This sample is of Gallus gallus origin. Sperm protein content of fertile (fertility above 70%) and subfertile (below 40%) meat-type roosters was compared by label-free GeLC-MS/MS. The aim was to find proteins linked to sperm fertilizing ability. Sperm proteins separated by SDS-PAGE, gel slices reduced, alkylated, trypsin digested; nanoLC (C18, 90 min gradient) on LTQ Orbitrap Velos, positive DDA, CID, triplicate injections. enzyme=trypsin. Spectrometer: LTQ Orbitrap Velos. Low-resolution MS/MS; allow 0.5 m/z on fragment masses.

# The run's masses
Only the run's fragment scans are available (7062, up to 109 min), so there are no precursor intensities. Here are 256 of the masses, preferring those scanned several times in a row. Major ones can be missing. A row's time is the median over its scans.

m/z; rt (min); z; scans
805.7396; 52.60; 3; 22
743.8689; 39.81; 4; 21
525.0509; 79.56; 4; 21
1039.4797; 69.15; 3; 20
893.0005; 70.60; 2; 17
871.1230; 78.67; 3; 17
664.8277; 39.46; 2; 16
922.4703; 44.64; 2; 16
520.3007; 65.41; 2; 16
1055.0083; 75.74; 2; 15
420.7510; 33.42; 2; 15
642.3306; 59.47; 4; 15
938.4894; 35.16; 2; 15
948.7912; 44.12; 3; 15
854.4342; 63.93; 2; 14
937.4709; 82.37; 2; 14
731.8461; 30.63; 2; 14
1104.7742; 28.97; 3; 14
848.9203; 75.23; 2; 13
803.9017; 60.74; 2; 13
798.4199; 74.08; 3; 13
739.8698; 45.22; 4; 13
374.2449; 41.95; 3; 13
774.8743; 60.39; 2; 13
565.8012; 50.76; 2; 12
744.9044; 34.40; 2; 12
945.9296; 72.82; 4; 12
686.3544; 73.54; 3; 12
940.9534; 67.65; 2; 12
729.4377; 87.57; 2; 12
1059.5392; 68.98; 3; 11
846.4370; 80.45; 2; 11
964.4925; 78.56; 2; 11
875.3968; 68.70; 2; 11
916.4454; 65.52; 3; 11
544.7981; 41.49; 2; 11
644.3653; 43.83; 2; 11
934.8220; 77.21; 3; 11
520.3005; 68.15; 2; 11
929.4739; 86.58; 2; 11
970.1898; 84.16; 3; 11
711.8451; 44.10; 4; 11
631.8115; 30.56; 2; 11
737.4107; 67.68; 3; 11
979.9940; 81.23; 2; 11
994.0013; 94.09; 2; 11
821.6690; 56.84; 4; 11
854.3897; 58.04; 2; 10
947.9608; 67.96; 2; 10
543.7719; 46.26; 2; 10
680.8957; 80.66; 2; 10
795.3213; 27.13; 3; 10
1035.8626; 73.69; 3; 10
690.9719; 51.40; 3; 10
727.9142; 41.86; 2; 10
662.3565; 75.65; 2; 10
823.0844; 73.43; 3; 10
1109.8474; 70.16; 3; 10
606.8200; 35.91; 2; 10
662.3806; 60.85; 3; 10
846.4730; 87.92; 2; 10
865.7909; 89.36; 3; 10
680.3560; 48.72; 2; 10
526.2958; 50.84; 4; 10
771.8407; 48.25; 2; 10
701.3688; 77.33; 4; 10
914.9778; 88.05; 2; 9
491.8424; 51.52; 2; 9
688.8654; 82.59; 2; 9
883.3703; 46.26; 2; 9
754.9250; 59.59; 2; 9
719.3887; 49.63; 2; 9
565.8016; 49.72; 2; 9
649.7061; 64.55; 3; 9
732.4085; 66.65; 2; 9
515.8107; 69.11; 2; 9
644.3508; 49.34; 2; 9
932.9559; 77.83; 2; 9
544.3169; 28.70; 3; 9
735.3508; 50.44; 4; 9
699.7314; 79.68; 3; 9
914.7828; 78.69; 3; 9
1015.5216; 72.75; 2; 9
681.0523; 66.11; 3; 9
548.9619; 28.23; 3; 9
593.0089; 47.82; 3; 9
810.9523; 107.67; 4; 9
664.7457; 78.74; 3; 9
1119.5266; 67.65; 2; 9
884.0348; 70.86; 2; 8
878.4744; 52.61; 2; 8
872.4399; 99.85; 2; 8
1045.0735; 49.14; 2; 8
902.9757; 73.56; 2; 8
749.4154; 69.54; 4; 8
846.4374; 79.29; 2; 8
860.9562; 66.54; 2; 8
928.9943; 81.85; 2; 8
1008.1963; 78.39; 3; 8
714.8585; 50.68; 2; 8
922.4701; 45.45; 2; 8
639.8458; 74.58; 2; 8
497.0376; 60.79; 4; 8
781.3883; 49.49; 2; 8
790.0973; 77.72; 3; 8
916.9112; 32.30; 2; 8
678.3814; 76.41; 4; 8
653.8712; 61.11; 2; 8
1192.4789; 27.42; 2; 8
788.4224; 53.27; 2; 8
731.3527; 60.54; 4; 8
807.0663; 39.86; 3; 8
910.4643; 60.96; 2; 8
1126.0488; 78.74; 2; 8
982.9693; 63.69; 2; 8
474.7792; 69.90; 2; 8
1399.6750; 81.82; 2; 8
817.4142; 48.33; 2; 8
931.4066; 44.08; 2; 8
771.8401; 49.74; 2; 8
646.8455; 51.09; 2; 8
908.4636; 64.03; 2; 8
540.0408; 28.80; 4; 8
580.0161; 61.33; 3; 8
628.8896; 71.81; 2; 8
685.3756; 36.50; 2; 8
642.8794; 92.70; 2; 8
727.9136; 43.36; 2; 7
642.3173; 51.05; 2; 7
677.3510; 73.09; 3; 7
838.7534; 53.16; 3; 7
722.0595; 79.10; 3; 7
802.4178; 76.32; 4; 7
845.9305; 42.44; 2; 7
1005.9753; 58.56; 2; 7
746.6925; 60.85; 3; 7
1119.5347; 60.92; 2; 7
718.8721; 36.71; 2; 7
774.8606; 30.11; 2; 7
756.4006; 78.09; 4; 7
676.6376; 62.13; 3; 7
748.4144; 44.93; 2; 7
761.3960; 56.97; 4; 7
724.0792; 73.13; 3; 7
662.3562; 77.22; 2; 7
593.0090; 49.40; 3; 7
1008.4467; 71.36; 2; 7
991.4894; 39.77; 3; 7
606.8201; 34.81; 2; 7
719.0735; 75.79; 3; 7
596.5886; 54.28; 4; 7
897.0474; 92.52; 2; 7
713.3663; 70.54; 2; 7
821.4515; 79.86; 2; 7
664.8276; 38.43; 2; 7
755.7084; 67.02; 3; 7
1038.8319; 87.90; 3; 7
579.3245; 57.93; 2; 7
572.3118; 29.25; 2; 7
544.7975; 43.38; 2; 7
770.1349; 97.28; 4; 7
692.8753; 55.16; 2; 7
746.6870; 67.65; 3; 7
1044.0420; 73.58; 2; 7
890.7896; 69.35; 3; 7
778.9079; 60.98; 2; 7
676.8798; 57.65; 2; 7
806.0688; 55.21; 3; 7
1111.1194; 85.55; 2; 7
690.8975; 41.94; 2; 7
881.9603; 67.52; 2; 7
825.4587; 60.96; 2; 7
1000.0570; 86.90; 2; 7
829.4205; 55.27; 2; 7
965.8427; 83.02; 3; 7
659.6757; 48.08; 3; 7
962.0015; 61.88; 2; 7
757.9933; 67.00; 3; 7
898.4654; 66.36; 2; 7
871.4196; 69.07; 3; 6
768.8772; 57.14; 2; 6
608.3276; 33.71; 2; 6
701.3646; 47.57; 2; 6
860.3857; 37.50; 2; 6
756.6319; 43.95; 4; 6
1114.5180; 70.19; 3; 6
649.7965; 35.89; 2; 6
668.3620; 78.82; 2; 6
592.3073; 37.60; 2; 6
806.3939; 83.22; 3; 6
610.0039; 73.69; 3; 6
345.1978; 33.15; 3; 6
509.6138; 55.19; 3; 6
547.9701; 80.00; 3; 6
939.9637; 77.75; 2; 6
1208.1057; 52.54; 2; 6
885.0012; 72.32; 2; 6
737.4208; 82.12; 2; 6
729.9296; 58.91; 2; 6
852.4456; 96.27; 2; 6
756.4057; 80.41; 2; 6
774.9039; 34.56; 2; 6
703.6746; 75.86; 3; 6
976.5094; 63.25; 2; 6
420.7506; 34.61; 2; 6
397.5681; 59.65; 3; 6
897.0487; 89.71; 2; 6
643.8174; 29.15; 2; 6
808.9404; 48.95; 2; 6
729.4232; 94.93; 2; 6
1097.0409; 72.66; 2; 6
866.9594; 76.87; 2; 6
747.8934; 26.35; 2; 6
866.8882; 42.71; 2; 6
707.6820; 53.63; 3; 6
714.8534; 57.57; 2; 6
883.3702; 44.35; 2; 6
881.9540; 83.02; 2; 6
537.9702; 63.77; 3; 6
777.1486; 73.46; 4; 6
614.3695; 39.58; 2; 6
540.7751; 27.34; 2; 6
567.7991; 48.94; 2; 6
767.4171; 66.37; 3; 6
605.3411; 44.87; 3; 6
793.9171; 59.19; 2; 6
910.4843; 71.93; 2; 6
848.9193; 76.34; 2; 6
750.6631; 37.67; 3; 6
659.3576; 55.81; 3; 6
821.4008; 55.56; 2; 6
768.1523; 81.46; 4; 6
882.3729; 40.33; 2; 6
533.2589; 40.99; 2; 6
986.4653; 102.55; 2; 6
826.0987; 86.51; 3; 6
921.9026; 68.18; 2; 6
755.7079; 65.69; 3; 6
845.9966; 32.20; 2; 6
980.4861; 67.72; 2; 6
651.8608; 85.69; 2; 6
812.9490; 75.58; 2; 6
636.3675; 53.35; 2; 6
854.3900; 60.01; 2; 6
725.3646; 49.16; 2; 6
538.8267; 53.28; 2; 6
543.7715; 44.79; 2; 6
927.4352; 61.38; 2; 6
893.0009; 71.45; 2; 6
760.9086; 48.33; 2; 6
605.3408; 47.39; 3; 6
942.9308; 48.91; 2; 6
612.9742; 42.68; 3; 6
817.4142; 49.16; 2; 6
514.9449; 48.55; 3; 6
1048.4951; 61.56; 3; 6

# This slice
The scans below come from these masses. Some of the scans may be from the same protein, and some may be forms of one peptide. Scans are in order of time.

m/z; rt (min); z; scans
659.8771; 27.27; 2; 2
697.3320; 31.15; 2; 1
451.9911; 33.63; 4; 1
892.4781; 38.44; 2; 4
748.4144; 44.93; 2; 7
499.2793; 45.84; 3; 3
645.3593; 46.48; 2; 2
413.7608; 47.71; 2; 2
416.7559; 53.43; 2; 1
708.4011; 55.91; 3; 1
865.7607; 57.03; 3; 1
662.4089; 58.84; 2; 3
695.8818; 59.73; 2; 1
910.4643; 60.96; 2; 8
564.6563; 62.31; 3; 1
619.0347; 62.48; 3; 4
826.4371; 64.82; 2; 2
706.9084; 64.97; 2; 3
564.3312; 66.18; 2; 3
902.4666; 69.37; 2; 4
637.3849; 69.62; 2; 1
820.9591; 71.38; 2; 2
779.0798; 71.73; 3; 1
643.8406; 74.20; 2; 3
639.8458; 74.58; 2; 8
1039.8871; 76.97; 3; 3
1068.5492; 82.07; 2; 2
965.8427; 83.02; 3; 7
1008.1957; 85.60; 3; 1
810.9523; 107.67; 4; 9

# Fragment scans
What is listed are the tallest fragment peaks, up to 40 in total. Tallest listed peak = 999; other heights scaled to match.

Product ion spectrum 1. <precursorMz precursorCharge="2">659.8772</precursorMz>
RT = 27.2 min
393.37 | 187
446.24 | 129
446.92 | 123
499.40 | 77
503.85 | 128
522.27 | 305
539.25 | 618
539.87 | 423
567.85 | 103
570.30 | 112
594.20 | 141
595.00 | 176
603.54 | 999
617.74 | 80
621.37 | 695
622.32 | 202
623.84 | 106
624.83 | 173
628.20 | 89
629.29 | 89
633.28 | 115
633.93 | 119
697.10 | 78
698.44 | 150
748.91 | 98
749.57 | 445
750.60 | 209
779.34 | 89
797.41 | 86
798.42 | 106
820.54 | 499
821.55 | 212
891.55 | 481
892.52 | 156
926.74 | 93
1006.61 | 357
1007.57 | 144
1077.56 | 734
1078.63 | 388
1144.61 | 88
Candidate: IKADAAKVEAFR (99%)
Source protein: Phosphoglycerate kinase (PGK, P51903)
Peak identities:
603.54 → y(11)++
1077.56 → y(10)+
621.37 → y(5)+
539.25 → y(10)++
820.54 → y(7)+
891.55 → y(8)+
749.57 → y(6)+
1078.63 → y(10)+ isotope
1006.61 → y(9)+
522.27 → y(4)+
821.55 → y(7)+ isotope
750.60 → y(6)+ isotope
622.32 → y(5)+ isotope
393.37 → y(3)+
892.52 → y(8)+ isotope
698.44 → b(7)+
1007.57 → y(9)+ isotope
446.24 → y(8)++
503.85 → y(9)++
570.30 → b(6)+
1144.61 → b(11)+
797.41 → b(8)+
499.40 → b(5)+

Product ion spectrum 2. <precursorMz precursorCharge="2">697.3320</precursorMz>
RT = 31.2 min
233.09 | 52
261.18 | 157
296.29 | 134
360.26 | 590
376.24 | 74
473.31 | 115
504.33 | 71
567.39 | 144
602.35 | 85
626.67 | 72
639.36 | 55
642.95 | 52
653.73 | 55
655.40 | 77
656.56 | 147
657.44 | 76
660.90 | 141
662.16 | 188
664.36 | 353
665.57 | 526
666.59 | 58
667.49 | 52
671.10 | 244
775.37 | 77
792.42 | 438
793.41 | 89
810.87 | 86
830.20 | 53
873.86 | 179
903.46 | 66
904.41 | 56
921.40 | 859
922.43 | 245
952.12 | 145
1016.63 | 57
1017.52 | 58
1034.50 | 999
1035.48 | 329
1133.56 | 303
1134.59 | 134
Candidate: M[+15.9949]LVIEQC[+57.0215]QNSR (99%)
Source protein: T-complex protein 1 subunit epsilon (CCT5, Q5F411)
Peak identities:
1034.50 → y(8)+
921.40 → y(7)+
360.26 → b(3)+
792.42 → y(6)+
664.36 → y(5)+
1035.48 → y(8)+ isotope
1133.56 → y(9)+
922.43 → y(7)+ isotope
261.18 → b(2)+
567.39 → y(9)++
1134.59 → y(9)+ isotope
473.31 → b(4)+
793.41 → y(6)+ isotope
602.35 → b(5)+
775.37 → y(6)-NH3+
376.24 → y(3)+
504.33 → y(4)+
903.46 → y(7)-H2O+
1017.52 → y(8)-NH3+
1016.63 → y(8)-H2O+
233.09 → a(2)+

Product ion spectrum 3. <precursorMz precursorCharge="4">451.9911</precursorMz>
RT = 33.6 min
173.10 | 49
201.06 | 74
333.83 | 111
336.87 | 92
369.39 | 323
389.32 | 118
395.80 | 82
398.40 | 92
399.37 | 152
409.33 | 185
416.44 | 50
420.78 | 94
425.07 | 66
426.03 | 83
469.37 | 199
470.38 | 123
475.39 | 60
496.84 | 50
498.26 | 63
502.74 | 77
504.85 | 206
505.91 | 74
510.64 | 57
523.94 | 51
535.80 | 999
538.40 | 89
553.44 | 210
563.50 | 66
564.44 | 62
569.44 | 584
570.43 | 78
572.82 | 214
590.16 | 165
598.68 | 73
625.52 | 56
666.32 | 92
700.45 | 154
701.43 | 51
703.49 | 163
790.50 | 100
Candidate: VTVRPFPAAAEGAEPHR (99%)
Source protein: Leucine rich repeat containing 71 (LRRC71, A0A8V1AHU3)
Peak identities:
535.80 → y(15)+++
569.44 → y(16)+++
369.39 → y(11)+++
553.44 → b(5)+
504.85 → y(10)++
469.37 → y(9)++
409.33 → y(3)+
700.45 → b(6)+
399.37 → b(7)++
333.83 → y(6)++
336.87 → y(10)+++
666.32 → y(6)+
398.40 → y(7)++
538.40 → y(4)+
426.03 → b(8)-H2O++
201.06 → b(2)+
625.52 → b(13)-H2O++
701.43 → b(6)+ isotope

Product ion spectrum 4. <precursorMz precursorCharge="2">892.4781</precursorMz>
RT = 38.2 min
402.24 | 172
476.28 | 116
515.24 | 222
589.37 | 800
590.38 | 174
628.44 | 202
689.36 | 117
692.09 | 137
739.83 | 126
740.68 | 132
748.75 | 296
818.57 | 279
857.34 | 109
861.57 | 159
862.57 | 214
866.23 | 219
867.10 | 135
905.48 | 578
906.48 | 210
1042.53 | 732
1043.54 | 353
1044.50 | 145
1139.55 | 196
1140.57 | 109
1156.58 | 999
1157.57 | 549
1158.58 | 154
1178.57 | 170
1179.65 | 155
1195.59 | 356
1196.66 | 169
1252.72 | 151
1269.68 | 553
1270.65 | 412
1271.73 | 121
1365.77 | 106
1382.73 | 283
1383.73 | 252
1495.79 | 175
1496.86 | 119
Candidate: C[+57.0215]KLLLNHSNDLSTIR (99%)
Source protein: Sperm acrosome associated 9 (SPACA9, A0A8V1AHR8)
Peak identities:
1156.58 → y(10)+
589.37 → y(5)+
1042.53 → y(9)+
905.48 → y(8)+
1269.68 → y(11)+
1157.57 → y(10)+ isotope
1270.65 → y(11)+ isotope
1195.59 → b(10)+
1043.54 → y(9)+ isotope
748.75 → y(13)++ or b(13)++
1382.73 → y(12)+
818.57 → y(7)+
1383.73 → y(12)+ isotope
515.24 → b(4)+
906.48 → y(8)+ isotope
628.44 → b(5)+
1139.55 → y(10)-NH3+
1495.79 → y(13)+
590.38 → y(5)+ isotope
402.24 → b(3)+
1178.57 → b(10)-NH3+
1196.66 → b(10)+ isotope
861.57 → b(7)-H2O+
1179.65 → b(10)-NH3+ isotope
1252.72 → y(11)-NH3+
692.09 → y(12)++
1496.86 → y(13)+ isotope
476.28 → y(4)+
1140.57 → y(10)-NH3+ isotope
1365.77 → y(12)-NH3+

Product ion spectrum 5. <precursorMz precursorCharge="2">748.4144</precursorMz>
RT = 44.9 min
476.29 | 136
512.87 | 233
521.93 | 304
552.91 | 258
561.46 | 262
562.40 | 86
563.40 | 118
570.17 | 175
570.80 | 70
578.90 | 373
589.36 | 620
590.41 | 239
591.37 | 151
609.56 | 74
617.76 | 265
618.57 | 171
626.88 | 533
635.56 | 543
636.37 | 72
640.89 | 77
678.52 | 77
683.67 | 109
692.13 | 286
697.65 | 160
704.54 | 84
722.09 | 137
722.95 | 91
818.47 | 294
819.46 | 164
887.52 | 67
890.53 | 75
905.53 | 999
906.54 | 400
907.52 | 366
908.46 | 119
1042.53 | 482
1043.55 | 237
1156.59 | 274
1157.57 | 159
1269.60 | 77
Against scan 4, the neutral mass is about 288.13 Da lighter. Shared peaks include that scan's y(4)+, y(5)+, y(7)+, y(8)+, y(9)+, y(10)+, y(11)+ and y(12)++.
Candidate: LLLNHSNDLSTIR (99%)
Source protein: Sperm acrosome associated 9 (SPACA9, A0A8V1AHR8)
Peak identities:
905.53 → y(8)+
589.36 → y(5)+
635.56 → y(11)++
1042.53 → y(9)+
906.54 → y(8)+ isotope
578.90 → y(10)++
521.93 → y(9)++
818.47 → y(7)+
692.13 → y(12)++
1156.59 → y(10)+
590.41 → y(5)+ isotope
1043.55 → y(9)+ isotope
512.87 → y(9)-H2O++
819.46 → y(7)+ isotope
1157.57 → y(10)+ isotope
591.37 → b(5)+
476.29 → y(4)+
563.40 → a(5)+
704.54 → y(6)+
1269.60 → y(11)+
678.52 → b(6)+
890.53 → b(8)-NH3+
887.52 → y(8)-H2O+

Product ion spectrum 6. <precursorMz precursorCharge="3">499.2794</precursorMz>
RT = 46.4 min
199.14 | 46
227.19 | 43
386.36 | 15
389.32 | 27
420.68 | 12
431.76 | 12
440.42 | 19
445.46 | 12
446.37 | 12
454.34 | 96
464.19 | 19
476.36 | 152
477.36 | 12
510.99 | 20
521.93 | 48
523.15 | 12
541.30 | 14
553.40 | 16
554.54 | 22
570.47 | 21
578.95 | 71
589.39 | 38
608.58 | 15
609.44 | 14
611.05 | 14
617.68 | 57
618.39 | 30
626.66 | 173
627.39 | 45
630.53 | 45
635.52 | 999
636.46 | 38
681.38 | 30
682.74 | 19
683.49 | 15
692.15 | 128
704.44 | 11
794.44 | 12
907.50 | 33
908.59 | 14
Same neutral mass as scan 5, at another charge. The peaks in common include that scan's y(4)+, y(5)+, y(6)+, y(9)++, y(10)++, y(11)++ and y(12)++.
Candidate: LLLNHSNDLSTIR (99%)
Source protein: Sperm acrosome associated 9 (SPACA9, A0A8V1AHR8)
Peak identities:
635.52 → y(11)++
626.66 → y(11)-H2O++ or y(11)-NH3++
476.36 → y(4)+
692.15 → y(12)++
454.34 → b(4)+
578.95 → y(10)++
521.93 → y(9)++
199.14 → a(2)+
227.19 → b(2)+
589.39 → y(5)+
907.50 → b(8)+
389.32 → y(3)+
554.54 → b(10)++
510.99 → b(9)++
908.59 → b(8)+ isotope
477.36 → y(4)+ isotope
704.44 → y(6)+

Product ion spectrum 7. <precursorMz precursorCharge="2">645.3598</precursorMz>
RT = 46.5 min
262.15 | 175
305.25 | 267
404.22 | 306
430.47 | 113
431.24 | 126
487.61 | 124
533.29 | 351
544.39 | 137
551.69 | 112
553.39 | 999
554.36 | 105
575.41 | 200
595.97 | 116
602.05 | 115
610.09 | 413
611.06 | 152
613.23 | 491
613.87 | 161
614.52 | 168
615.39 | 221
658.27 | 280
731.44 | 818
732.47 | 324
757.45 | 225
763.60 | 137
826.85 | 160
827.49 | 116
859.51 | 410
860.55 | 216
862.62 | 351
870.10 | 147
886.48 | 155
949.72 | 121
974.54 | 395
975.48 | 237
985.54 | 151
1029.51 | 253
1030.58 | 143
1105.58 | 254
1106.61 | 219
Candidate: ALMDKVVEVTGK (99%)
Source protein: Phosphoglycerate kinase (PGK, P51903)
Peak identities:
553.39 → y(10)++
731.44 → y(7)+
610.09 → y(11)++
859.51 → y(8)+
974.54 → y(9)+
533.29 → y(5)+
732.47 → y(7)+ isotope
404.22 → y(4)+
658.27 → b(6)+
305.25 → y(3)+
1105.58 → y(10)+
975.48 → y(9)+ isotope
757.45 → b(7)+
1106.61 → y(10)+ isotope
860.55 → y(8)+ isotope
886.48 → b(8)+
985.54 → b(9)+
431.24 → b(4)+
430.47 → y(8)++

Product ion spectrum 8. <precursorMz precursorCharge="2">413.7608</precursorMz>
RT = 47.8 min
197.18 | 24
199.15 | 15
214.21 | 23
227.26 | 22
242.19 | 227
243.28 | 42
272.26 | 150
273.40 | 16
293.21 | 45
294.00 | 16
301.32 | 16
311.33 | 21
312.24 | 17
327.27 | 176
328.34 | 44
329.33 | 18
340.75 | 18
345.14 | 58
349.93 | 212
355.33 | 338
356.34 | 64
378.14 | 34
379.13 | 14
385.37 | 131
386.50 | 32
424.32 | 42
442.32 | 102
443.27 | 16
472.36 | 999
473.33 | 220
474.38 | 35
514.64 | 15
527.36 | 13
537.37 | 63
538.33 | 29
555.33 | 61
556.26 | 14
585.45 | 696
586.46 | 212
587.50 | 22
Candidate: AGIISIPR (99%)
Source protein: Leucine rich repeat containing 71 (LRRC71, A0A8V1AHU3)
Peak identities:
472.36 → y(4)+
585.45 → y(5)+
355.33 → b(4)+
242.19 → b(3)+
473.33 → y(4)+ isotope
349.93 → y(6)++
586.46 → y(5)+ isotope
327.27 → a(4)+
272.26 → y(2)+
385.37 → y(3)+
442.32 → b(5)+
356.34 → b(4)+ isotope
537.37 → b(6)-H2O+
555.33 → b(6)+
293.21 → y(5)++
424.32 → b(5)-H2O+
386.50 → y(3)+ isotope
538.33 → b(6)-H2O+ isotope
214.21 → a(3)+
443.27 → b(5)+ isotope
556.26 → b(6)+ isotope

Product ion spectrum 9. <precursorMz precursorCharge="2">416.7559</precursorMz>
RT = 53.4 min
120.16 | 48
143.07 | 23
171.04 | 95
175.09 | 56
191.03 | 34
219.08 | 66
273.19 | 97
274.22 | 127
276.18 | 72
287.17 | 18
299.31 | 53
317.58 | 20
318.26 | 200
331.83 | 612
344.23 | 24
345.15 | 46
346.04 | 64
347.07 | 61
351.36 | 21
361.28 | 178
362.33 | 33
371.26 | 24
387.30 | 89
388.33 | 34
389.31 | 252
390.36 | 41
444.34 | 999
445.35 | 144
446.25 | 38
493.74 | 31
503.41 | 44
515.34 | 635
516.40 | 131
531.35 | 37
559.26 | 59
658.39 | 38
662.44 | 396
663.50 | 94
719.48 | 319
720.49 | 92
Candidate: LGFAGIVR (99%)
Source protein: T-complex protein 1 subunit epsilon (CCT5, Q5F411)
Peak identities:
444.34 → y(4)+
515.34 → y(5)+
331.83 → y(6)++
662.44 → y(6)+
719.48 → y(7)+
389.31 → b(4)+
318.26 → b(3)+
361.28 → a(4)+
445.35 → y(4)+ isotope
516.40 → y(5)+ isotope
274.22 → y(2)+
171.04 → b(2)+
663.50 → y(6)+ isotope
720.49 → y(7)+ isotope
387.30 → y(3)+
559.26 → b(6)+
175.09 → y(1)+
120.16 → imm(F)
390.36 → b(4)+ isotope
446.25 → b(5)+
658.39 → b(7)+
531.35 → a(6)+
371.26 → b(4)-H2O+
143.07 → a(2)+

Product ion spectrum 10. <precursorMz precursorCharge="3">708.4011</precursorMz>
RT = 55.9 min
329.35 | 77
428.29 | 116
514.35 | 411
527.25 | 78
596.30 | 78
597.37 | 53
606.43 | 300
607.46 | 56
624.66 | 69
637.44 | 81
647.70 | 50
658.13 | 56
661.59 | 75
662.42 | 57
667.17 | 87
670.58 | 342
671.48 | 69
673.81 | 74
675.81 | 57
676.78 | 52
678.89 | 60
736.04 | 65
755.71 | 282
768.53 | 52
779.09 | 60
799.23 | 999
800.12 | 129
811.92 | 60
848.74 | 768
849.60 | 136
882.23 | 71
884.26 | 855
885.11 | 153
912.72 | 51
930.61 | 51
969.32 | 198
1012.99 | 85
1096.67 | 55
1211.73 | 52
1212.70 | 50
Candidate: VSGLAVSVAKPSPPQGFSPGLK (99%)
Source protein: Nicastrin (NCSTN, A0A8V1A555)
Peak identities:
799.23 → y(16)++
884.26 → y(18)++
848.74 → y(17)++
514.35 → y(10)++
670.58 → y(13)++
606.43 → y(12)++
755.71 → y(15)++
969.32 → y(20)++
428.29 → b(5)+
1012.99 → y(21)++
527.25 → b(6)+
596.30 → b(7)-H2O+
811.92 → b(17)++
1096.67 → b(12)+
1211.73 → y(12)+
930.61 → y(9)+
1212.70 → y(12)+ isotope

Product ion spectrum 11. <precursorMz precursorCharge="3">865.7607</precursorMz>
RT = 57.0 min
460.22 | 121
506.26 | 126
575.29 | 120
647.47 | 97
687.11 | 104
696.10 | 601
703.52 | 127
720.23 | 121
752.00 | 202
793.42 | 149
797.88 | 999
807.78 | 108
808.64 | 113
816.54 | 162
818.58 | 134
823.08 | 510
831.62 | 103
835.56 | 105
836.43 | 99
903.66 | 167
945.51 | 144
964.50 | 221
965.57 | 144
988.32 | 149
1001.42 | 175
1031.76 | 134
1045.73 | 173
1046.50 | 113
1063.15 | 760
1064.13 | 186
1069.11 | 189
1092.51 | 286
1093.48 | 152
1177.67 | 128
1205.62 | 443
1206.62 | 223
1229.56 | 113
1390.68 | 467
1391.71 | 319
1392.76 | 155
Candidate: RYADLTEDQLPTC[+57.0215]ESLKDTIAR (99%)
Source protein: Phosphoglycerate mutase 1 (PGAM1, Q5ZLN1)
Peak identities:
696.10 → y(12)++
1390.68 → y(12)+
1205.62 → b(10)+
1391.71 → y(12)+ isotope
1092.51 → b(9)+
1206.62 → b(10)+ isotope
964.50 → b(8)+
1045.73 → y(18)++
903.66 → y(8)+
816.54 → y(7)+
1093.48 → b(9)+ isotope
965.57 → b(8)+ isotope
703.52 → y(6)+
506.26 → b(4)+
460.22 → y(4)+
575.29 → y(5)+
687.11 → y(12)-H2O++
647.47 → y(11)++

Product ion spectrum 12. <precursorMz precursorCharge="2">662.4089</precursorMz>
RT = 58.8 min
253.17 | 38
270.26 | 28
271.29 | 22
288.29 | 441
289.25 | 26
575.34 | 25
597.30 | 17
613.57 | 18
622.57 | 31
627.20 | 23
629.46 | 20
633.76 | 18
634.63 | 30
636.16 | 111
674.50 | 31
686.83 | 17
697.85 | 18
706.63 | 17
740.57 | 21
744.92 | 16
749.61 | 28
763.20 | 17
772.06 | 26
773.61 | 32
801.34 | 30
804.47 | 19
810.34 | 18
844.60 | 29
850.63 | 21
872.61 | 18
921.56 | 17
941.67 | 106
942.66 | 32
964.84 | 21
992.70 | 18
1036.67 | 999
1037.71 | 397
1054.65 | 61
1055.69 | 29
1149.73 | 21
Candidate: no confident match

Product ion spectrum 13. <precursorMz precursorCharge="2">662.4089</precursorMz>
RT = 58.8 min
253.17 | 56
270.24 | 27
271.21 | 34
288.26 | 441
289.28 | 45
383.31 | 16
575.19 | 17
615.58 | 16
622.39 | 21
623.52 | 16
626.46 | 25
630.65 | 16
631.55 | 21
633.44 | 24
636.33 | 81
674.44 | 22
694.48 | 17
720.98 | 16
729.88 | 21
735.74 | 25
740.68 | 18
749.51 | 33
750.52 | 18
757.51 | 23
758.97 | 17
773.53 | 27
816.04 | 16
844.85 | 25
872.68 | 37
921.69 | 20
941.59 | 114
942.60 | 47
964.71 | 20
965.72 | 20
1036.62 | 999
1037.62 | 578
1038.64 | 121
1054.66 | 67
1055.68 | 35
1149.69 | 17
Candidate: [-17.0265]-QNLVKVVKGSLR (30%); something unlisted (70%)
Source protein: Myosin IH (MYO1H, A0A8V0ZDA8), if the peptide is right
Peak identities:
1036.62 → b(10)+
1037.62 → b(10)+ isotope
288.26 → y(2)+
271.21 → y(2)-NH3+
270.24 → y(2)-H2O+
1149.69 → b(11)+

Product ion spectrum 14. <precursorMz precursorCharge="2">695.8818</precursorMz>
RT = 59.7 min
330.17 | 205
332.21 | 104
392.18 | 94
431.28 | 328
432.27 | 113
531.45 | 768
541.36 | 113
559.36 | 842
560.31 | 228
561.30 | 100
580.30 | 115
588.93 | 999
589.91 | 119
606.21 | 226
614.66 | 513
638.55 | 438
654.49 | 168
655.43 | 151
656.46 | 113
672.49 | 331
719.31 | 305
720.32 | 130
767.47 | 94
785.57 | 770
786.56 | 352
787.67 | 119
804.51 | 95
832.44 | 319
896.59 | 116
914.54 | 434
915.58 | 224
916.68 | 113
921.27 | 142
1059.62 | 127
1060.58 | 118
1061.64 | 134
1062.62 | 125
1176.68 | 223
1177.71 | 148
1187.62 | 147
Candidate: DVDFELIKVQGK (99%)
Source protein: T-complex protein 1 subunit epsilon (CCT5, Q5F411)
Peak identities:
588.93 → y(10)++
559.36 → y(5)+
785.57 → y(7)+
531.45 → y(9)++
638.55 → y(11)++
914.54 → y(8)+
786.56 → y(7)+ isotope
672.49 → y(6)+
431.28 → y(4)+
832.44 → b(7)+
719.31 → b(6)+
560.31 → y(5)+ isotope
606.21 → b(5)+
915.58 → y(8)+ isotope
1176.68 → y(10)+
330.17 → b(3)+
654.49 → y(6)-H2O+
1177.71 → y(10)+ isotope
1187.62 → b(10)+
1061.64 → y(9)+
720.32 → b(6)+ isotope
1059.62 → b(9)+
896.59 → y(8)-H2O+
432.27 → y(4)+ isotope
541.36 → y(5)-H2O+
332.21 → y(3)+

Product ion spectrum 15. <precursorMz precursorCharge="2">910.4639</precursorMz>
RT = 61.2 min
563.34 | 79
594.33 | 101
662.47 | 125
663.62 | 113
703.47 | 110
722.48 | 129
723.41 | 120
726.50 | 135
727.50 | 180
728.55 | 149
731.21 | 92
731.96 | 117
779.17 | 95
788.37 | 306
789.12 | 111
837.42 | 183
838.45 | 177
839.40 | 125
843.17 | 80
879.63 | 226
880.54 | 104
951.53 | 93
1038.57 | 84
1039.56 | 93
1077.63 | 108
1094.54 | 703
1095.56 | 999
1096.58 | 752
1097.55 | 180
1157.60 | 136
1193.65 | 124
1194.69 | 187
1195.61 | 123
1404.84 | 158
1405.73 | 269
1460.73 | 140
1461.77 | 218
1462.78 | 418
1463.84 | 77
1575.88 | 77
Candidate: M[+15.9949]VLGPLVGSIDQGTSSSR (90%)
Source protein: glycerol kinase (GK2, A0A8V0X4V1)
Peak identities:
1094.54 → y(11)+
837.42 → y(8)+
1460.73 → y(15)+
726.50 → b(7)+
722.48 → y(7)+
1193.65 → y(12)+
1077.63 → y(11)-NH3+
594.33 → y(6)+
731.21 → y(15)++

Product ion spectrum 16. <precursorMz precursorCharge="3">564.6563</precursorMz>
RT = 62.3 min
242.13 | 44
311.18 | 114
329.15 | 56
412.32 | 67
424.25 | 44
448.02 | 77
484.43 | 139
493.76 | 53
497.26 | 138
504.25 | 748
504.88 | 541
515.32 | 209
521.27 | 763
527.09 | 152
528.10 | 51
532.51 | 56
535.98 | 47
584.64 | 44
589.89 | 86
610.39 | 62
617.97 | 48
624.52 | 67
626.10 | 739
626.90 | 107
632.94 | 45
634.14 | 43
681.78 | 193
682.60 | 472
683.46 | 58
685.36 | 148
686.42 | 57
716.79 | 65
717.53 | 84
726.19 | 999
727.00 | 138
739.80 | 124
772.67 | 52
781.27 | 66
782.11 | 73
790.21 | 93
Candidate: [+42.0106]-AQSLKDLAGRLPAGPR (99%)
Source protein: Prohibitin-2 (PHB2, Q5ZMN3)
Peak identities:
726.19 → y(14)++
504.25 → y(10)++
626.10 → y(12)++
682.60 → y(13)++ or b(13)++
527.09 → y(15)+++
685.36 → b(6)+
484.43 → y(14)+++
497.26 → y(5)+
311.18 → b(3)-H2O+ or y(3)-H2O+
790.21 → y(15)++
448.02 → y(9)++
412.32 → y(8)++
610.39 → y(6)+
686.42 → b(6)+ isotope
424.25 → b(4)-H2O+
242.13 → b(2)+

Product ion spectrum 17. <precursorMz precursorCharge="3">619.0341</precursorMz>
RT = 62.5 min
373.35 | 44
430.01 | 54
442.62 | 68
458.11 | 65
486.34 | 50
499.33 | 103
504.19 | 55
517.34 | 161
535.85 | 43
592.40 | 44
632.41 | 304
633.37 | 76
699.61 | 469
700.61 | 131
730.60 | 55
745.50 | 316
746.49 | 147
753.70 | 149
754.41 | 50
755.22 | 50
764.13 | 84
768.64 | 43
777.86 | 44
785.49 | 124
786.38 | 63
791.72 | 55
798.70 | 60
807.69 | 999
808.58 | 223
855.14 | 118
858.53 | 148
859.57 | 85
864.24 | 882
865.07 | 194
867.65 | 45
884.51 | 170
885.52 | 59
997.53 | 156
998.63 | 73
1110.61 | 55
Candidate: KLSEPTEVLILDITRK (99%)
Source protein: Dynein axonemal intermediate chain 2 (DNAI2, F1NQ70)
Peak identities:
807.69 → y(14)++
864.24 → y(15)++
699.61 → y(12)++
745.50 → y(6)+
632.41 → y(5)+
884.51 → b(8)+
517.34 → y(4)+
997.53 → b(9)+
858.53 → y(7)+
746.49 → y(6)+ isotope
785.49 → b(7)+
855.14 → b(15)++ or y(15)-H2O++
499.33 → b(9)++ or y(4)-H2O+
859.57 → y(7)+ isotope
764.13 → y(13)++
633.37 → y(5)+ isotope
998.63 → b(9)+ isotope
786.38 → b(7)+ isotope
885.52 → b(8)+ isotope
1110.61 → b(10)+
430.01 → y(7)++
486.34 → y(8)++
373.35 → y(6)++
535.85 → y(9)++

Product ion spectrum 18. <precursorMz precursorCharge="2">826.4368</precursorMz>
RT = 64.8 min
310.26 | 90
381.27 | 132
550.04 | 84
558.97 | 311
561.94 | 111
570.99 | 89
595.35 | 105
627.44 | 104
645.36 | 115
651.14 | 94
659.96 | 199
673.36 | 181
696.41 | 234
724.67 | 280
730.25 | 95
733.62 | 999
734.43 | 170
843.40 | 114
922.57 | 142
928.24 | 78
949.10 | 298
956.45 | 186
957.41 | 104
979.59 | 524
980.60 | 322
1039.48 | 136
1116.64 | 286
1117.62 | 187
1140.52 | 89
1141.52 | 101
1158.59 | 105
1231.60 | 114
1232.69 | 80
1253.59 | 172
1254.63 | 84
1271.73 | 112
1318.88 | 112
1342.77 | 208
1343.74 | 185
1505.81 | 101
Candidate: SVFSDHGLLTTIAYK (99%)
Source protein: glycerol kinase (GK2, A0A8V0X4V1)
Peak identities:
733.62 → y(13)++
979.59 → y(9)+
980.60 → y(9)+ isotope
558.97 → y(10)++
1116.64 → y(10)+
696.41 → y(6)+
1342.77 → b(13)+
659.96 → y(12)++
1117.62 → y(10)+ isotope
956.45 → b(9)+
1343.74 → b(13)+ isotope
673.36 → b(6)+
1253.59 → b(12)-H2O+
922.57 → y(8)+
1039.48 → b(10)-H2O+
381.27 → y(3)+
645.36 → a(6)+
843.40 → b(8)+
1231.60 → y(11)+
1271.73 → b(12)+
595.35 → y(5)+
1158.59 → b(11)+
957.41 → b(9)+ isotope
1505.81 → b(14)+
730.25 → b(7)+
310.26 → y(2)+
1140.52 → b(11)-H2O+
550.04 → y(10)-H2O++
1254.63 → b(12)-H2O+ isotope
1232.69 → y(11)+ isotope

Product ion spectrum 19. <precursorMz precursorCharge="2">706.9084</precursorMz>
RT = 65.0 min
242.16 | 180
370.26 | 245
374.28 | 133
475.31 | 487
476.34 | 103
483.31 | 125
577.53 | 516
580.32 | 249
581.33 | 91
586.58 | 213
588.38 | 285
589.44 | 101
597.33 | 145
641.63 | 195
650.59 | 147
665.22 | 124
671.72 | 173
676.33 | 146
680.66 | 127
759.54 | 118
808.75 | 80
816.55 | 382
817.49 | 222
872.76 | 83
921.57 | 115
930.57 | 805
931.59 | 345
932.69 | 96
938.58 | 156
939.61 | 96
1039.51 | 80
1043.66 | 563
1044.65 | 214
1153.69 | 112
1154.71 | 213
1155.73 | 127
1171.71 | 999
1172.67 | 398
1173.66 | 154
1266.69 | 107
Candidate: LQQLNIDITNIK (99%)
Source protein: glycerol kinase (GK2, A0A8V0X4V1)
Peak identities:
1171.71 → y(10)+
930.57 → y(8)+
1043.66 → y(9)+
577.53 → y(10)-H2O++
475.31 → y(4)+
1172.67 → y(10)+ isotope
816.55 → y(7)+
931.59 → y(8)+ isotope
588.38 → y(5)+
580.32 → b(5)-NH3+
370.26 → b(3)+
817.49 → y(7)+ isotope
1044.65 → y(9)+ isotope
1154.71 → y(10)-NH3+
586.58 → y(10)++
242.16 → b(2)+
938.58 → b(8)+
650.59 → y(11)++
597.33 → b(5)+
374.28 → y(3)+
1155.73 → y(10)-NH3+ isotope
483.31 → b(4)+
921.57 → b(8)-NH3+
1153.69 → b(10)+
1266.69 → b(11)+
476.34 → y(4)+ isotope
589.44 → y(5)+ isotope
939.61 → b(8)+ isotope
581.33 → b(5)-NH3+ isotope
1039.51 → b(9)+

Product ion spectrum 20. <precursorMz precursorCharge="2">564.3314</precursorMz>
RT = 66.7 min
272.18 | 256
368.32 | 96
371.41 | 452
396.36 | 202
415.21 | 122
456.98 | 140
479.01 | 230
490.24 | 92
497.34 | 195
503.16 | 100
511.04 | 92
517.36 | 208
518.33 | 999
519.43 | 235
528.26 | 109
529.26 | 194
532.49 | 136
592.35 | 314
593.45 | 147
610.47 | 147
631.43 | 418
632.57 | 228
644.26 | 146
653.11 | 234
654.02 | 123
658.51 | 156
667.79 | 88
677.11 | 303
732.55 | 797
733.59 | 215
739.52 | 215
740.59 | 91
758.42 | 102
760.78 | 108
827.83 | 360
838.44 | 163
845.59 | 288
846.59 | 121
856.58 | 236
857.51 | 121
Candidate: GPQLTLFVPR (99%)
Source protein: Beta-galactosidase (GLB1, A0A8V0Z0Z6)
Peak identities:
518.33 → y(4)+
732.55 → y(6)+
371.41 → y(3)+
631.43 → y(5)+
592.35 → b(6)-H2O+
845.59 → y(7)+
272.18 → y(2)+
856.58 → b(8)+
519.43 → y(4)+ isotope
632.57 → y(5)+ isotope
739.52 → b(7)-H2O+
733.59 → y(6)+ isotope
396.36 → b(4)+
497.34 → b(5)+
610.47 → b(6)+
846.59 → y(7)+ isotope
857.51 → b(8)+ isotope
368.32 → a(4)+
740.59 → b(7)-H2O+ isotope

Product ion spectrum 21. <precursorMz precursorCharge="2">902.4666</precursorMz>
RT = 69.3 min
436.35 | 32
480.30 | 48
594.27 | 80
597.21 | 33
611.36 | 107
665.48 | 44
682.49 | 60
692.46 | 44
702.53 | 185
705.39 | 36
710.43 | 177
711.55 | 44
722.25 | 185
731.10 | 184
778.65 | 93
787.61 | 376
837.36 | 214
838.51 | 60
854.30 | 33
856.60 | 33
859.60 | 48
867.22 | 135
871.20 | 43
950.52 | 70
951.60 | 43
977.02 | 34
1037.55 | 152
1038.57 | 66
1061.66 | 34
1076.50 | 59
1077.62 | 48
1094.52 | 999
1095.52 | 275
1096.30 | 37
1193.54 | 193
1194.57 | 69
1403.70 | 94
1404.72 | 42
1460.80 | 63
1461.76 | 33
Relative to scan 15, this peptide measures about 15.99 Da lighter. Recurring here: that scan's y(6)+, y(7)+, y(8)+, y(11)+, y(12)+, y(15)+ and y(15)++. Moved by the same mass: scan 15's b(7)+ to 710.43.
Candidate: MVLGPLVGSIDQGTSSSR (99%)
Source protein: glycerol kinase (GK2, A0A8V0X4V1)
Peak identities:
1094.52 → y(11)+
787.61 → y(16)++
1095.52 → y(11)+ isotope
837.36 → y(8)+
1193.54 → y(12)+
722.25 → y(7)+
702.53 → y(14)++
731.10 → y(15)++
710.43 → b(7)+
1037.55 → y(10)+
611.36 → b(6)+
1403.70 → y(14)+
778.65 → y(16)-H2O++
594.27 → y(6)+
1194.57 → y(12)+ isotope
1038.57 → y(10)+ isotope
1460.80 → y(15)+
838.51 → y(8)+ isotope
682.49 → a(7)+
1076.50 → y(11)-H2O+
480.30 → b(5)-H2O+
1077.62 → y(11)-H2O+ isotope
711.55 → b(7)+ isotope
692.46 → b(7)-H2O+
1404.72 → y(14)+ isotope
705.39 → y(7)-NH3+
597.21 → y(12)++
1461.76 → y(15)+ isotope
436.35 → y(4)+

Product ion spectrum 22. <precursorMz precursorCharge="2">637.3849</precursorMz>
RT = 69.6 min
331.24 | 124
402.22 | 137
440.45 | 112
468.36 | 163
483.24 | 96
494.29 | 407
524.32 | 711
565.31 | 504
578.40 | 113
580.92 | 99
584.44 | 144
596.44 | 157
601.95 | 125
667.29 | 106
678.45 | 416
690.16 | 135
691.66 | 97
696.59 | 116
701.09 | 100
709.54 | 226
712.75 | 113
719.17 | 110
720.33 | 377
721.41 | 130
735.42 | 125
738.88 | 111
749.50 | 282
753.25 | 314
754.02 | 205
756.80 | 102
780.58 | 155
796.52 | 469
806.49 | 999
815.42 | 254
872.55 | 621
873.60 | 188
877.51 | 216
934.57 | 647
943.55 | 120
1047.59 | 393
Candidate: LLLGAGALAYGVR (99%)
Source protein: Prohibitin-2 (PHB2, Q5ZMN3)
Peak identities:
806.49 → y(8)+
524.32 → y(11)++
934.57 → y(10)+
565.31 → y(5)+
678.45 → y(6)+
494.29 → y(4)+
1047.59 → y(11)+
749.50 → y(7)+
709.54 → b(8)+
877.51 → y(9)+
468.36 → b(5)+
596.44 → b(7)+
780.58 → b(9)+
331.24 → y(3)+
943.55 → b(10)+
578.40 → b(7)-H2O+
440.45 → a(5)+
580.92 → y(12)++

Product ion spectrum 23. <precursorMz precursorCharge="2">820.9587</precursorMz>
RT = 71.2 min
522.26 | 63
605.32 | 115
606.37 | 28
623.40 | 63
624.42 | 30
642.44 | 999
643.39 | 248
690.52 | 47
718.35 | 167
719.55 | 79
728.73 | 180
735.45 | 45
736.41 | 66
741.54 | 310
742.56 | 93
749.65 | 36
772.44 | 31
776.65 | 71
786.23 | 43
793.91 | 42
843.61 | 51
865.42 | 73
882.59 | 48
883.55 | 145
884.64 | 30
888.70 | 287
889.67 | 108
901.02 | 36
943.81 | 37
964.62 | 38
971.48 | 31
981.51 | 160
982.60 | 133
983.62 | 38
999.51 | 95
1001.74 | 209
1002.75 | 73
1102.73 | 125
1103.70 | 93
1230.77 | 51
Candidate: QGPQQTLFVPGSILR (99%)
Source protein: Galactosidase beta 1 like (GLB1L, A0A8V0ZI47)
Peak identities:
642.44 → y(6)+
741.54 → y(7)+
888.70 → y(8)+
643.39 → y(6)+ isotope
1001.74 → y(9)+
728.73 → y(13)++
981.51 → b(9)-H2O+
883.55 → b(8)-NH3+
1102.73 → y(10)+
889.67 → y(8)+ isotope
999.51 → b(9)+
1103.70 → y(10)+ isotope
742.56 → y(7)+ isotope
1002.75 → y(9)+ isotope
736.41 → b(7)-NH3+
522.26 → b(5)-NH3+
623.40 → b(6)-NH3+
1230.77 → y(11)+
882.59 → b(8)-H2O+
735.45 → b(7)-H2O+
884.64 → b(8)-NH3+ isotope

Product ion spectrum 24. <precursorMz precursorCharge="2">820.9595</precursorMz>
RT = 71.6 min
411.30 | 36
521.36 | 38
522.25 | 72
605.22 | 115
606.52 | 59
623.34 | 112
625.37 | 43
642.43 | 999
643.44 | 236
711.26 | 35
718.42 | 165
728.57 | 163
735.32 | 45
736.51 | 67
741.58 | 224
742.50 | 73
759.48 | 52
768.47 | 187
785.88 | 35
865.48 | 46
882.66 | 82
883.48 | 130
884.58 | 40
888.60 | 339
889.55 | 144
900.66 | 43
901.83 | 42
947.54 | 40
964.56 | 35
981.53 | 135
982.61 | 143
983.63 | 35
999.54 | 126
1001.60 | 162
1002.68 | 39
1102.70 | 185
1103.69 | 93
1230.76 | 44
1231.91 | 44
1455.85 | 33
The same precursor as scan 23 and at about the same time. Shared peaks include scan 23's b(9)+, y(6)+, y(7)+, y(8)+, y(9)+, y(10)+, y(11)+ and y(13)++.
Candidate: QGPQQTLFVPGSILR (99%)
Source protein: Galactosidase beta 1 like (GLB1L, A0A8V0ZI47)
Peak identities:
642.43 → y(6)+
888.60 → y(8)+
643.44 → y(6)+ isotope
741.58 → y(7)+
1102.70 → y(10)+
728.57 → y(13)++
1001.60 → y(9)+
889.55 → y(8)+ isotope
982.61 → b(9)-NH3+
981.53 → b(9)-H2O+
883.48 → b(8)-NH3+
999.54 → b(9)+
623.34 → b(6)-NH3+
1103.69 → y(10)+ isotope
742.50 → y(7)+ isotope
522.25 → b(5)-NH3+
736.51 → b(7)-NH3+
735.32 → b(7)-H2O+
1230.76 → y(11)+
625.37 → y(6)-NH3+
900.66 → b(8)+
884.58 → b(8)-NH3+ isotope
1002.68 → y(9)+ isotope
521.36 → b(5)-H2O+
411.30 → b(4)+
1455.85 → y(13)+

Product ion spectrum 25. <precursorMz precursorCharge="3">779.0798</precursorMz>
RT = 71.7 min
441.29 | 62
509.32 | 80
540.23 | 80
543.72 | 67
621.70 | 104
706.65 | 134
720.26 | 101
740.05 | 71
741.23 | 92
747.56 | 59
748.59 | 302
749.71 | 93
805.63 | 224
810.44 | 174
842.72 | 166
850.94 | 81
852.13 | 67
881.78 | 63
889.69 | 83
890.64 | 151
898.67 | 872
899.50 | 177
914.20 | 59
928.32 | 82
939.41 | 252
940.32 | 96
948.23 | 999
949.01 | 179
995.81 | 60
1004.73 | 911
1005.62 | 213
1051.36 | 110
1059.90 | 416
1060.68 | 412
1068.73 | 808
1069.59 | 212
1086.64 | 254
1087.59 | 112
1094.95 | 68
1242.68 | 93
Candidate: AKQIVWNGPVGVFEWDKFSK (99%)
Source protein: Phosphoglycerate kinase (PGK, P51903)
Peak identities:
948.23 → y(16)++
1004.73 → y(17)++
898.67 → y(15)++
1068.73 → y(18)++
748.59 → y(13)++
1086.64 → y(8)+
939.41 → y(7)+
805.63 → y(14)++
810.44 → y(6)+
1087.59 → y(8)+ isotope
621.70 → y(10)++
720.26 → y(12)++
940.32 → y(7)+ isotope
1242.68 → y(10)+
889.69 → y(15)-H2O++
509.32 → y(4)+
540.23 → b(5)+
1094.95 → b(19)++
543.72 → y(8)++
441.29 → b(4)+
995.81 → y(17)-H2O++
914.20 → b(16)++

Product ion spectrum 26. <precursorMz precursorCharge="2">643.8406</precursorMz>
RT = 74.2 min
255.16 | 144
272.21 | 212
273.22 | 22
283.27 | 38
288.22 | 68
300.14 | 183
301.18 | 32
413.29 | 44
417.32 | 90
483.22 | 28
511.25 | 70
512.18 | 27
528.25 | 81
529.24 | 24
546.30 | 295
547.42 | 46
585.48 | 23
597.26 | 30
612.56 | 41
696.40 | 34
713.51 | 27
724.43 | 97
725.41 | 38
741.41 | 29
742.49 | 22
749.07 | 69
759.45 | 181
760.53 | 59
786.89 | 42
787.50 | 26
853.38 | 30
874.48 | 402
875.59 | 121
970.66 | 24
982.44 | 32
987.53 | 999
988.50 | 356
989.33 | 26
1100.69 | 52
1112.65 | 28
Candidate: WLLDNVEEIR (99%)
Source protein: glycerol kinase (GK2, A0A8V0X4V1)
Peak identities:
987.53 → y(8)+
874.48 → y(7)+
988.50 → y(8)+ isotope
546.30 → y(4)+
272.21 → a(2)+
300.14 → b(2)+
759.45 → y(6)+
875.59 → y(7)+ isotope
724.43 → b(6)-NH3+
417.32 → y(3)+
528.25 → b(4)+
511.25 → b(4)-NH3+
288.22 → y(2)+
760.53 → y(6)+ isotope
1100.69 → y(9)+
547.42 → y(4)+ isotope
413.29 → b(3)+
725.41 → b(6)-NH3+ isotope
982.44 → b(8)-NH3+
853.38 → b(7)-NH3+
1112.65 → b(9)+
512.18 → b(4)-NH3+ isotope
713.51 → a(6)+

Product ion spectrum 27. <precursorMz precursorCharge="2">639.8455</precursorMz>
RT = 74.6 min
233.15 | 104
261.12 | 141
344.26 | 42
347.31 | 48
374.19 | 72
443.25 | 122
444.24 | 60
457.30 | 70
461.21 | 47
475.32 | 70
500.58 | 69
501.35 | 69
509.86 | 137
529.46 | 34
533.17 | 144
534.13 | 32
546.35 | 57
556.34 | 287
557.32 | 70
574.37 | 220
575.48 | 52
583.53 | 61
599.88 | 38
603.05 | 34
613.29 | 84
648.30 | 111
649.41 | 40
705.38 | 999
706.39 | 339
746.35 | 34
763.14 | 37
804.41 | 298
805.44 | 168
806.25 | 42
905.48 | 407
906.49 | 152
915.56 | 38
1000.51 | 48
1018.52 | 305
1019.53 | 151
Candidate: IFLTVGDWTAR (99%)
Source protein: Dynein axonemal intermediate chain 2 (DNAI2, F1NQ70)
Peak identities:
705.38 → y(6)+
905.48 → y(8)+
706.39 → y(6)+ isotope
1018.52 → y(9)+
804.41 → y(7)+
556.34 → b(5)-H2O+
574.37 → b(5)+
805.44 → y(7)+ isotope
906.49 → y(8)+ isotope
1019.53 → y(9)+ isotope
533.17 → y(4)+
261.12 → b(2)+
509.86 → y(9)++
648.30 → y(5)+
233.15 → a(2)+
613.29 → b(6)-H2O+
374.19 → b(3)+
557.32 → b(5)-H2O+ isotope
475.32 → b(4)+
457.30 → b(4)-H2O+
583.53 → y(10)++
546.35 → a(5)+
575.48 → b(5)+ isotope
1000.51 → y(9)-H2O+
347.31 → y(3)+
649.41 → y(5)+ isotope
746.35 → b(7)+
534.13 → y(4)+ isotope

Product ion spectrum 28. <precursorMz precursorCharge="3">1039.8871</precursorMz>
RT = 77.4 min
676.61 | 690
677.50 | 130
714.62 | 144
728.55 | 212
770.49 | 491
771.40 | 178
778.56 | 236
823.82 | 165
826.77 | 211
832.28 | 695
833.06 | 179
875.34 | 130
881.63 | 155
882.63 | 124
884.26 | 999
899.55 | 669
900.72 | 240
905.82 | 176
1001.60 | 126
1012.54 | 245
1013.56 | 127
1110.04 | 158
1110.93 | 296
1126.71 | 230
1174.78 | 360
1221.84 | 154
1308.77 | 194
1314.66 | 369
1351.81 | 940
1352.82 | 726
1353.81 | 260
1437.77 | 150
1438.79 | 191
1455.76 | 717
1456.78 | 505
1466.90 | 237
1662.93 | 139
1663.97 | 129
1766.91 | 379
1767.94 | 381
Candidate: IAVEHLDKISDSFPVDPQNIEPLIQTAK (90%)
Source protein: T-complex protein 1 subunit epsilon (CCT5, Q5F411)
Peak identities:
884.26 → b(16)++
1351.81 → y(12)+
1352.82 → y(12)+ isotope
1455.76 → b(13)+
832.28 → y(15)++
676.61 → y(12)++
899.55 → y(8)+
1456.78 → b(13)+ isotope
770.49 → y(7)+
1767.94 → b(16)+ isotope
1766.91 → b(16)+
1174.78 → b(21)++
1012.54 → y(9)+
900.72 → y(8)+ isotope
1466.90 → y(13)+
778.56 → b(7)+
1126.71 → y(10)+
728.55 → b(13)++
826.77 → b(15)++
1308.77 → b(12)+
1438.79 → b(13)-NH3+
771.40 → y(7)+ isotope
905.82 → y(16)++
1110.04 → b(20)++
881.63 → y(8)-H2O+
1437.77 → b(13)-H2O+
1662.93 → y(15)+
1663.97 → y(15)+ isotope
1013.56 → y(9)+ isotope
1001.60 → b(9)-H2O+

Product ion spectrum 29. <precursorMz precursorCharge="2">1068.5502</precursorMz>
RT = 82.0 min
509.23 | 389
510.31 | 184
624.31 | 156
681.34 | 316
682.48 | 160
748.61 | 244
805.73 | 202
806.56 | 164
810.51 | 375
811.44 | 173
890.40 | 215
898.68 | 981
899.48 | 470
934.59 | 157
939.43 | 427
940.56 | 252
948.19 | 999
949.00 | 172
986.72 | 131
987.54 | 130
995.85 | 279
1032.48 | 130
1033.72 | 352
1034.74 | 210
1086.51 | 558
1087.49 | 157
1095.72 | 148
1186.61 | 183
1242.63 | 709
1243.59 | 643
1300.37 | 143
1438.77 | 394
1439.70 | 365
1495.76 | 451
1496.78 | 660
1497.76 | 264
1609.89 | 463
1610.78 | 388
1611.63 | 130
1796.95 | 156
Compared with scan 25, the neutral mass is about 199.13 Da lighter. Recurring here: that scan's y(6)+, y(7)+, y(8)+, y(10)+, y(13)++, y(14)++, y(15)++ and y(16)++.
Candidate: QIVWNGPVGVFEWDKFSK (99%)
Source protein: Phosphoglycerate kinase (PGK, P51903)
Peak identities:
948.19 → y(16)++
898.68 → y(15)++
1242.63 → y(10)+
1243.59 → y(10)+ isotope
1086.51 → y(8)+
1609.89 → y(14)+
1495.76 → y(13)+
939.43 → y(7)+
1438.77 → y(12)+
509.23 → y(4)+
1610.78 → y(14)+ isotope
810.51 → y(6)+
1439.70 → y(12)+ isotope
681.34 → b(6)-NH3+
940.56 → y(7)+ isotope
748.61 → y(13)++
805.73 → y(14)++
811.44 → y(6)+ isotope
682.48 → b(6)-NH3+ isotope
1087.49 → y(8)+ isotope
934.59 → b(9)-NH3+
624.31 → y(5)+ or b(5)-NH3+
1032.48 → b(10)-H2O+

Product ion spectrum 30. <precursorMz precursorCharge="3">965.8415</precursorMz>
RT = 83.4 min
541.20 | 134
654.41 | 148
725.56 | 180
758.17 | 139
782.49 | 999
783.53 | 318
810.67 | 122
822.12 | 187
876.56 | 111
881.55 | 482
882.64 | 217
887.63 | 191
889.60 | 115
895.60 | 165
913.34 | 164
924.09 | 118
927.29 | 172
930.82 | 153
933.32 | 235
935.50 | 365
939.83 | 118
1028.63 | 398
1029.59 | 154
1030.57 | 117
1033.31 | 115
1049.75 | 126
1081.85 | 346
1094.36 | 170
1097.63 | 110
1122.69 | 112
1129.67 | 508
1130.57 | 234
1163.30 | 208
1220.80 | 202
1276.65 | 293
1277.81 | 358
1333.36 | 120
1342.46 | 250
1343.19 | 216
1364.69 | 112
Candidate: VIEDNYKLFLQQQFTFVGALQHTR (99%)
Source protein: Sperm acrosome associated 9 (SPACA9, A0A8V1AHR8)
Peak identities:
782.49 → y(7)+
1129.67 → y(10)+
881.55 → y(8)+
1028.63 → y(9)+
1277.81 → y(21)++
1081.85 → y(18)++
783.53 → y(7)+ isotope
1276.65 → y(11)+
1342.46 → y(22)++
1130.57 → y(10)+ isotope
882.64 → y(8)+ isotope
1163.30 → y(19)++
887.63 → y(15)++
822.12 → y(14)-H2O++
725.56 → y(6)+
1029.59 → y(9)+ isotope
654.41 → y(5)+
541.20 → y(4)+
810.67 → b(13)++
1333.36 → y(22)-H2O++
1122.69 → b(9)+

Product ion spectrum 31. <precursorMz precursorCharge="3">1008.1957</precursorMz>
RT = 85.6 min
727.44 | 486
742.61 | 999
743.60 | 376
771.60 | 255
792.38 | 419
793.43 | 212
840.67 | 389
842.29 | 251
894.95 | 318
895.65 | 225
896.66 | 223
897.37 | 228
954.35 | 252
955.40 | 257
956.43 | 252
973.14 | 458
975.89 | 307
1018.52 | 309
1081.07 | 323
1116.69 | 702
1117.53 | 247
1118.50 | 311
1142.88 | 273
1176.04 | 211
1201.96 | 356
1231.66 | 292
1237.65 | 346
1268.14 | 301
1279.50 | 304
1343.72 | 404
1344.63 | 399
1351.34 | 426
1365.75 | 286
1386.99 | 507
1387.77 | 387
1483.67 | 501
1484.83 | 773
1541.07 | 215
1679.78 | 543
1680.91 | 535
Candidate: QSLLHTSESQAVGNC[+57.0215]PLVSVGIVGRTGAGK (60%); HIADLAGNPEVILPVPAFNVINGGSHAGNK selected as M+1 (15%); something unlisted (25%)
Source protein: Multidrug resistance-associated protein 4 (ABCC4, A0A165EAY6), if the peptide is right
Peak identities, assuming the first:
1365.75 → b(27)-H2O++
955.40 → a(9)+

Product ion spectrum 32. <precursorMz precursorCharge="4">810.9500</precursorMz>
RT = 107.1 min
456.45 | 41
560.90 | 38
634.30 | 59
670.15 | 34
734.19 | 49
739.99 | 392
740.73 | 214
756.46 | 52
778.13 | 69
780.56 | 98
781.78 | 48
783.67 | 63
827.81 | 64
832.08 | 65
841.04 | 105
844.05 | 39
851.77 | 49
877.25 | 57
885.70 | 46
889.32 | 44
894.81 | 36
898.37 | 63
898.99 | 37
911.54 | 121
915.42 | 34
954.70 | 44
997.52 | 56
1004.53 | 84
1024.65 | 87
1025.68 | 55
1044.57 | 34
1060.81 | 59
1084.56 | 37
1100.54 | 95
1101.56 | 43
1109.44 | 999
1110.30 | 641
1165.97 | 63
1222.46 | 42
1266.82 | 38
Candidate: NHFGGVVSLIPIVLDGVKEWLSHTEKLPR (90%)
Source protein: Sperm acrosome associated 9 (SPACA9, A0A8V1AHR8)
Peak identities:
1109.44 → y(19)++
739.99 → y(19)+++
911.54 → b(9)+
780.56 → b(8)-H2O+
1100.54 → y(19)-H2O++ or y(19)-NH3++
1024.65 → b(10)+
1004.53 → y(17)++
1060.81 → y(18)++
1025.68 → b(10)+ isotope
954.70 → y(16)++
1222.46 → y(21)++
1266.82 → y(10)+

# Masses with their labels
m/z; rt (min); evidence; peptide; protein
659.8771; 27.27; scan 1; IKADAAKVEAFR; PGK
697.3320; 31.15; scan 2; M[+15.9949]LVIEQC[+57.0215]QNSR; CCT5
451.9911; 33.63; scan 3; VTVRPFPAAAEGAEPHR; LRRC71
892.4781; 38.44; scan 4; C[+57.0215]KLLLNHSNDLSTIR; SPACA9
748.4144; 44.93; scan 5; LLLNHSNDLSTIR; SPACA9
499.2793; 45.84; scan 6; LLLNHSNDLSTIR; SPACA9
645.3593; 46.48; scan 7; ALMDKVVEVTGK; PGK
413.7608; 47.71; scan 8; AGIISIPR; LRRC71
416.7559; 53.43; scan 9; LGFAGIVR; CCT5
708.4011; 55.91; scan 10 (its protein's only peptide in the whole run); VSGLAVSVAKPSPPQGFSPGLK; NCSTN (rests on one peptide)
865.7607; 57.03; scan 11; RYADLTEDQLPTC[+57.0215]ESLKDTIAR; PGAM1
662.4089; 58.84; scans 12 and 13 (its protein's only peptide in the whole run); [-17.0265]-QNLVKVVKGSLR (only a guess); MYO1H, if the peptide is right (rests on one peptide)
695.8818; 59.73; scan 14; DVDFELIKVQGK; CCT5
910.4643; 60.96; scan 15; M[+15.9949]VLGPLVGSIDQGTSSSR; GK2
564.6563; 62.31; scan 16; [+42.0106]-AQSLKDLAGRLPAGPR; PHB2
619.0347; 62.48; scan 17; KLSEPTEVLILDITRK; DNAI2
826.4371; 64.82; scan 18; SVFSDHGLLTTIAYK; GK2
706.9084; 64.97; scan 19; LQQLNIDITNIK; GK2
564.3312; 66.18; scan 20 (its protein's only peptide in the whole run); GPQLTLFVPR; GLB1 (rests on one peptide)
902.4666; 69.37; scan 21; MVLGPLVGSIDQGTSSSR; GK2
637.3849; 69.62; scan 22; LLLGAGALAYGVR; PHB2
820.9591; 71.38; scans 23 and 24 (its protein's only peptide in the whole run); QGPQQTLFVPGSILR; GLB1L (rests on one peptide)
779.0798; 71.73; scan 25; AKQIVWNGPVGVFEWDKFSK; PGK
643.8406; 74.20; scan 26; WLLDNVEEIR; GK2
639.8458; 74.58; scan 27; IFLTVGDWTAR; DNAI2
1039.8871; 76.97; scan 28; IAVEHLDKISDSFPVDPQNIEPLIQTAK; CCT5
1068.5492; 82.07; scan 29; QIVWNGPVGVFEWDKFSK; PGK
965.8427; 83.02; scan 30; VIEDNYKLFLQQQFTFVGALQHTR; SPACA9
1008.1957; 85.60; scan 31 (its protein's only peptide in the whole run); QSLLHTSESQAVGNC[+57.0215]PLVSVGIVGRTGAGK (uncertain); ABCC4, if the peptide is right (rests on one peptide)
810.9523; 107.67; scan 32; NHFGGVVSLIPIVLDGVKEWLSHTEKLPR; SPACA9

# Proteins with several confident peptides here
- Scans 1, 7, 25 and 29: 4 peptides of Phosphoglycerate kinase (PGK, P51903). These scans cover residues 140-151, 331-350 and 354-365 of its 417 residues.
- Scans 2, 9, 14 and 28: 4 peptides of T-complex protein 1 subunit epsilon (CCT5, Q5F411). These scans cover residues 143-170, 203-214, 353-360 and 371-381 of its 541 residues.
- Scans 3 and 8: 2 peptides of Leucine rich repeat containing 71 (LRRC71, A0A8V1AHU3). These scans cover residues 31-55 of its 436 residues.
- Scans 4, 5, 6, 30 and 32: 4 peptides of Sperm acrosome associated 9 (SPACA9, A0A8V1AHR8). These scans cover residues 10-33, 100-114 and 132-160 of its 243 residues.
- Scans 15, 18, 19, 21 and 26: 4 peptides of glycerol kinase (GK2, A0A8V0X4V1). These scans cover residues 7-24, 75-86, 157-166 and 294-308 of its 564 residues.
- Scans 16 and 22: 2 peptides of Prohibitin-2 (PHB2, Q5ZMN3). These scans cover residues 2-17 and 25-37 of its 301 residues.
- Scans 17 and 27: 2 peptides of Dynein axonemal intermediate chain 2 (DNAI2, F1NQ70). These scans cover residues 296-311 and 379-389 of its 608 residues.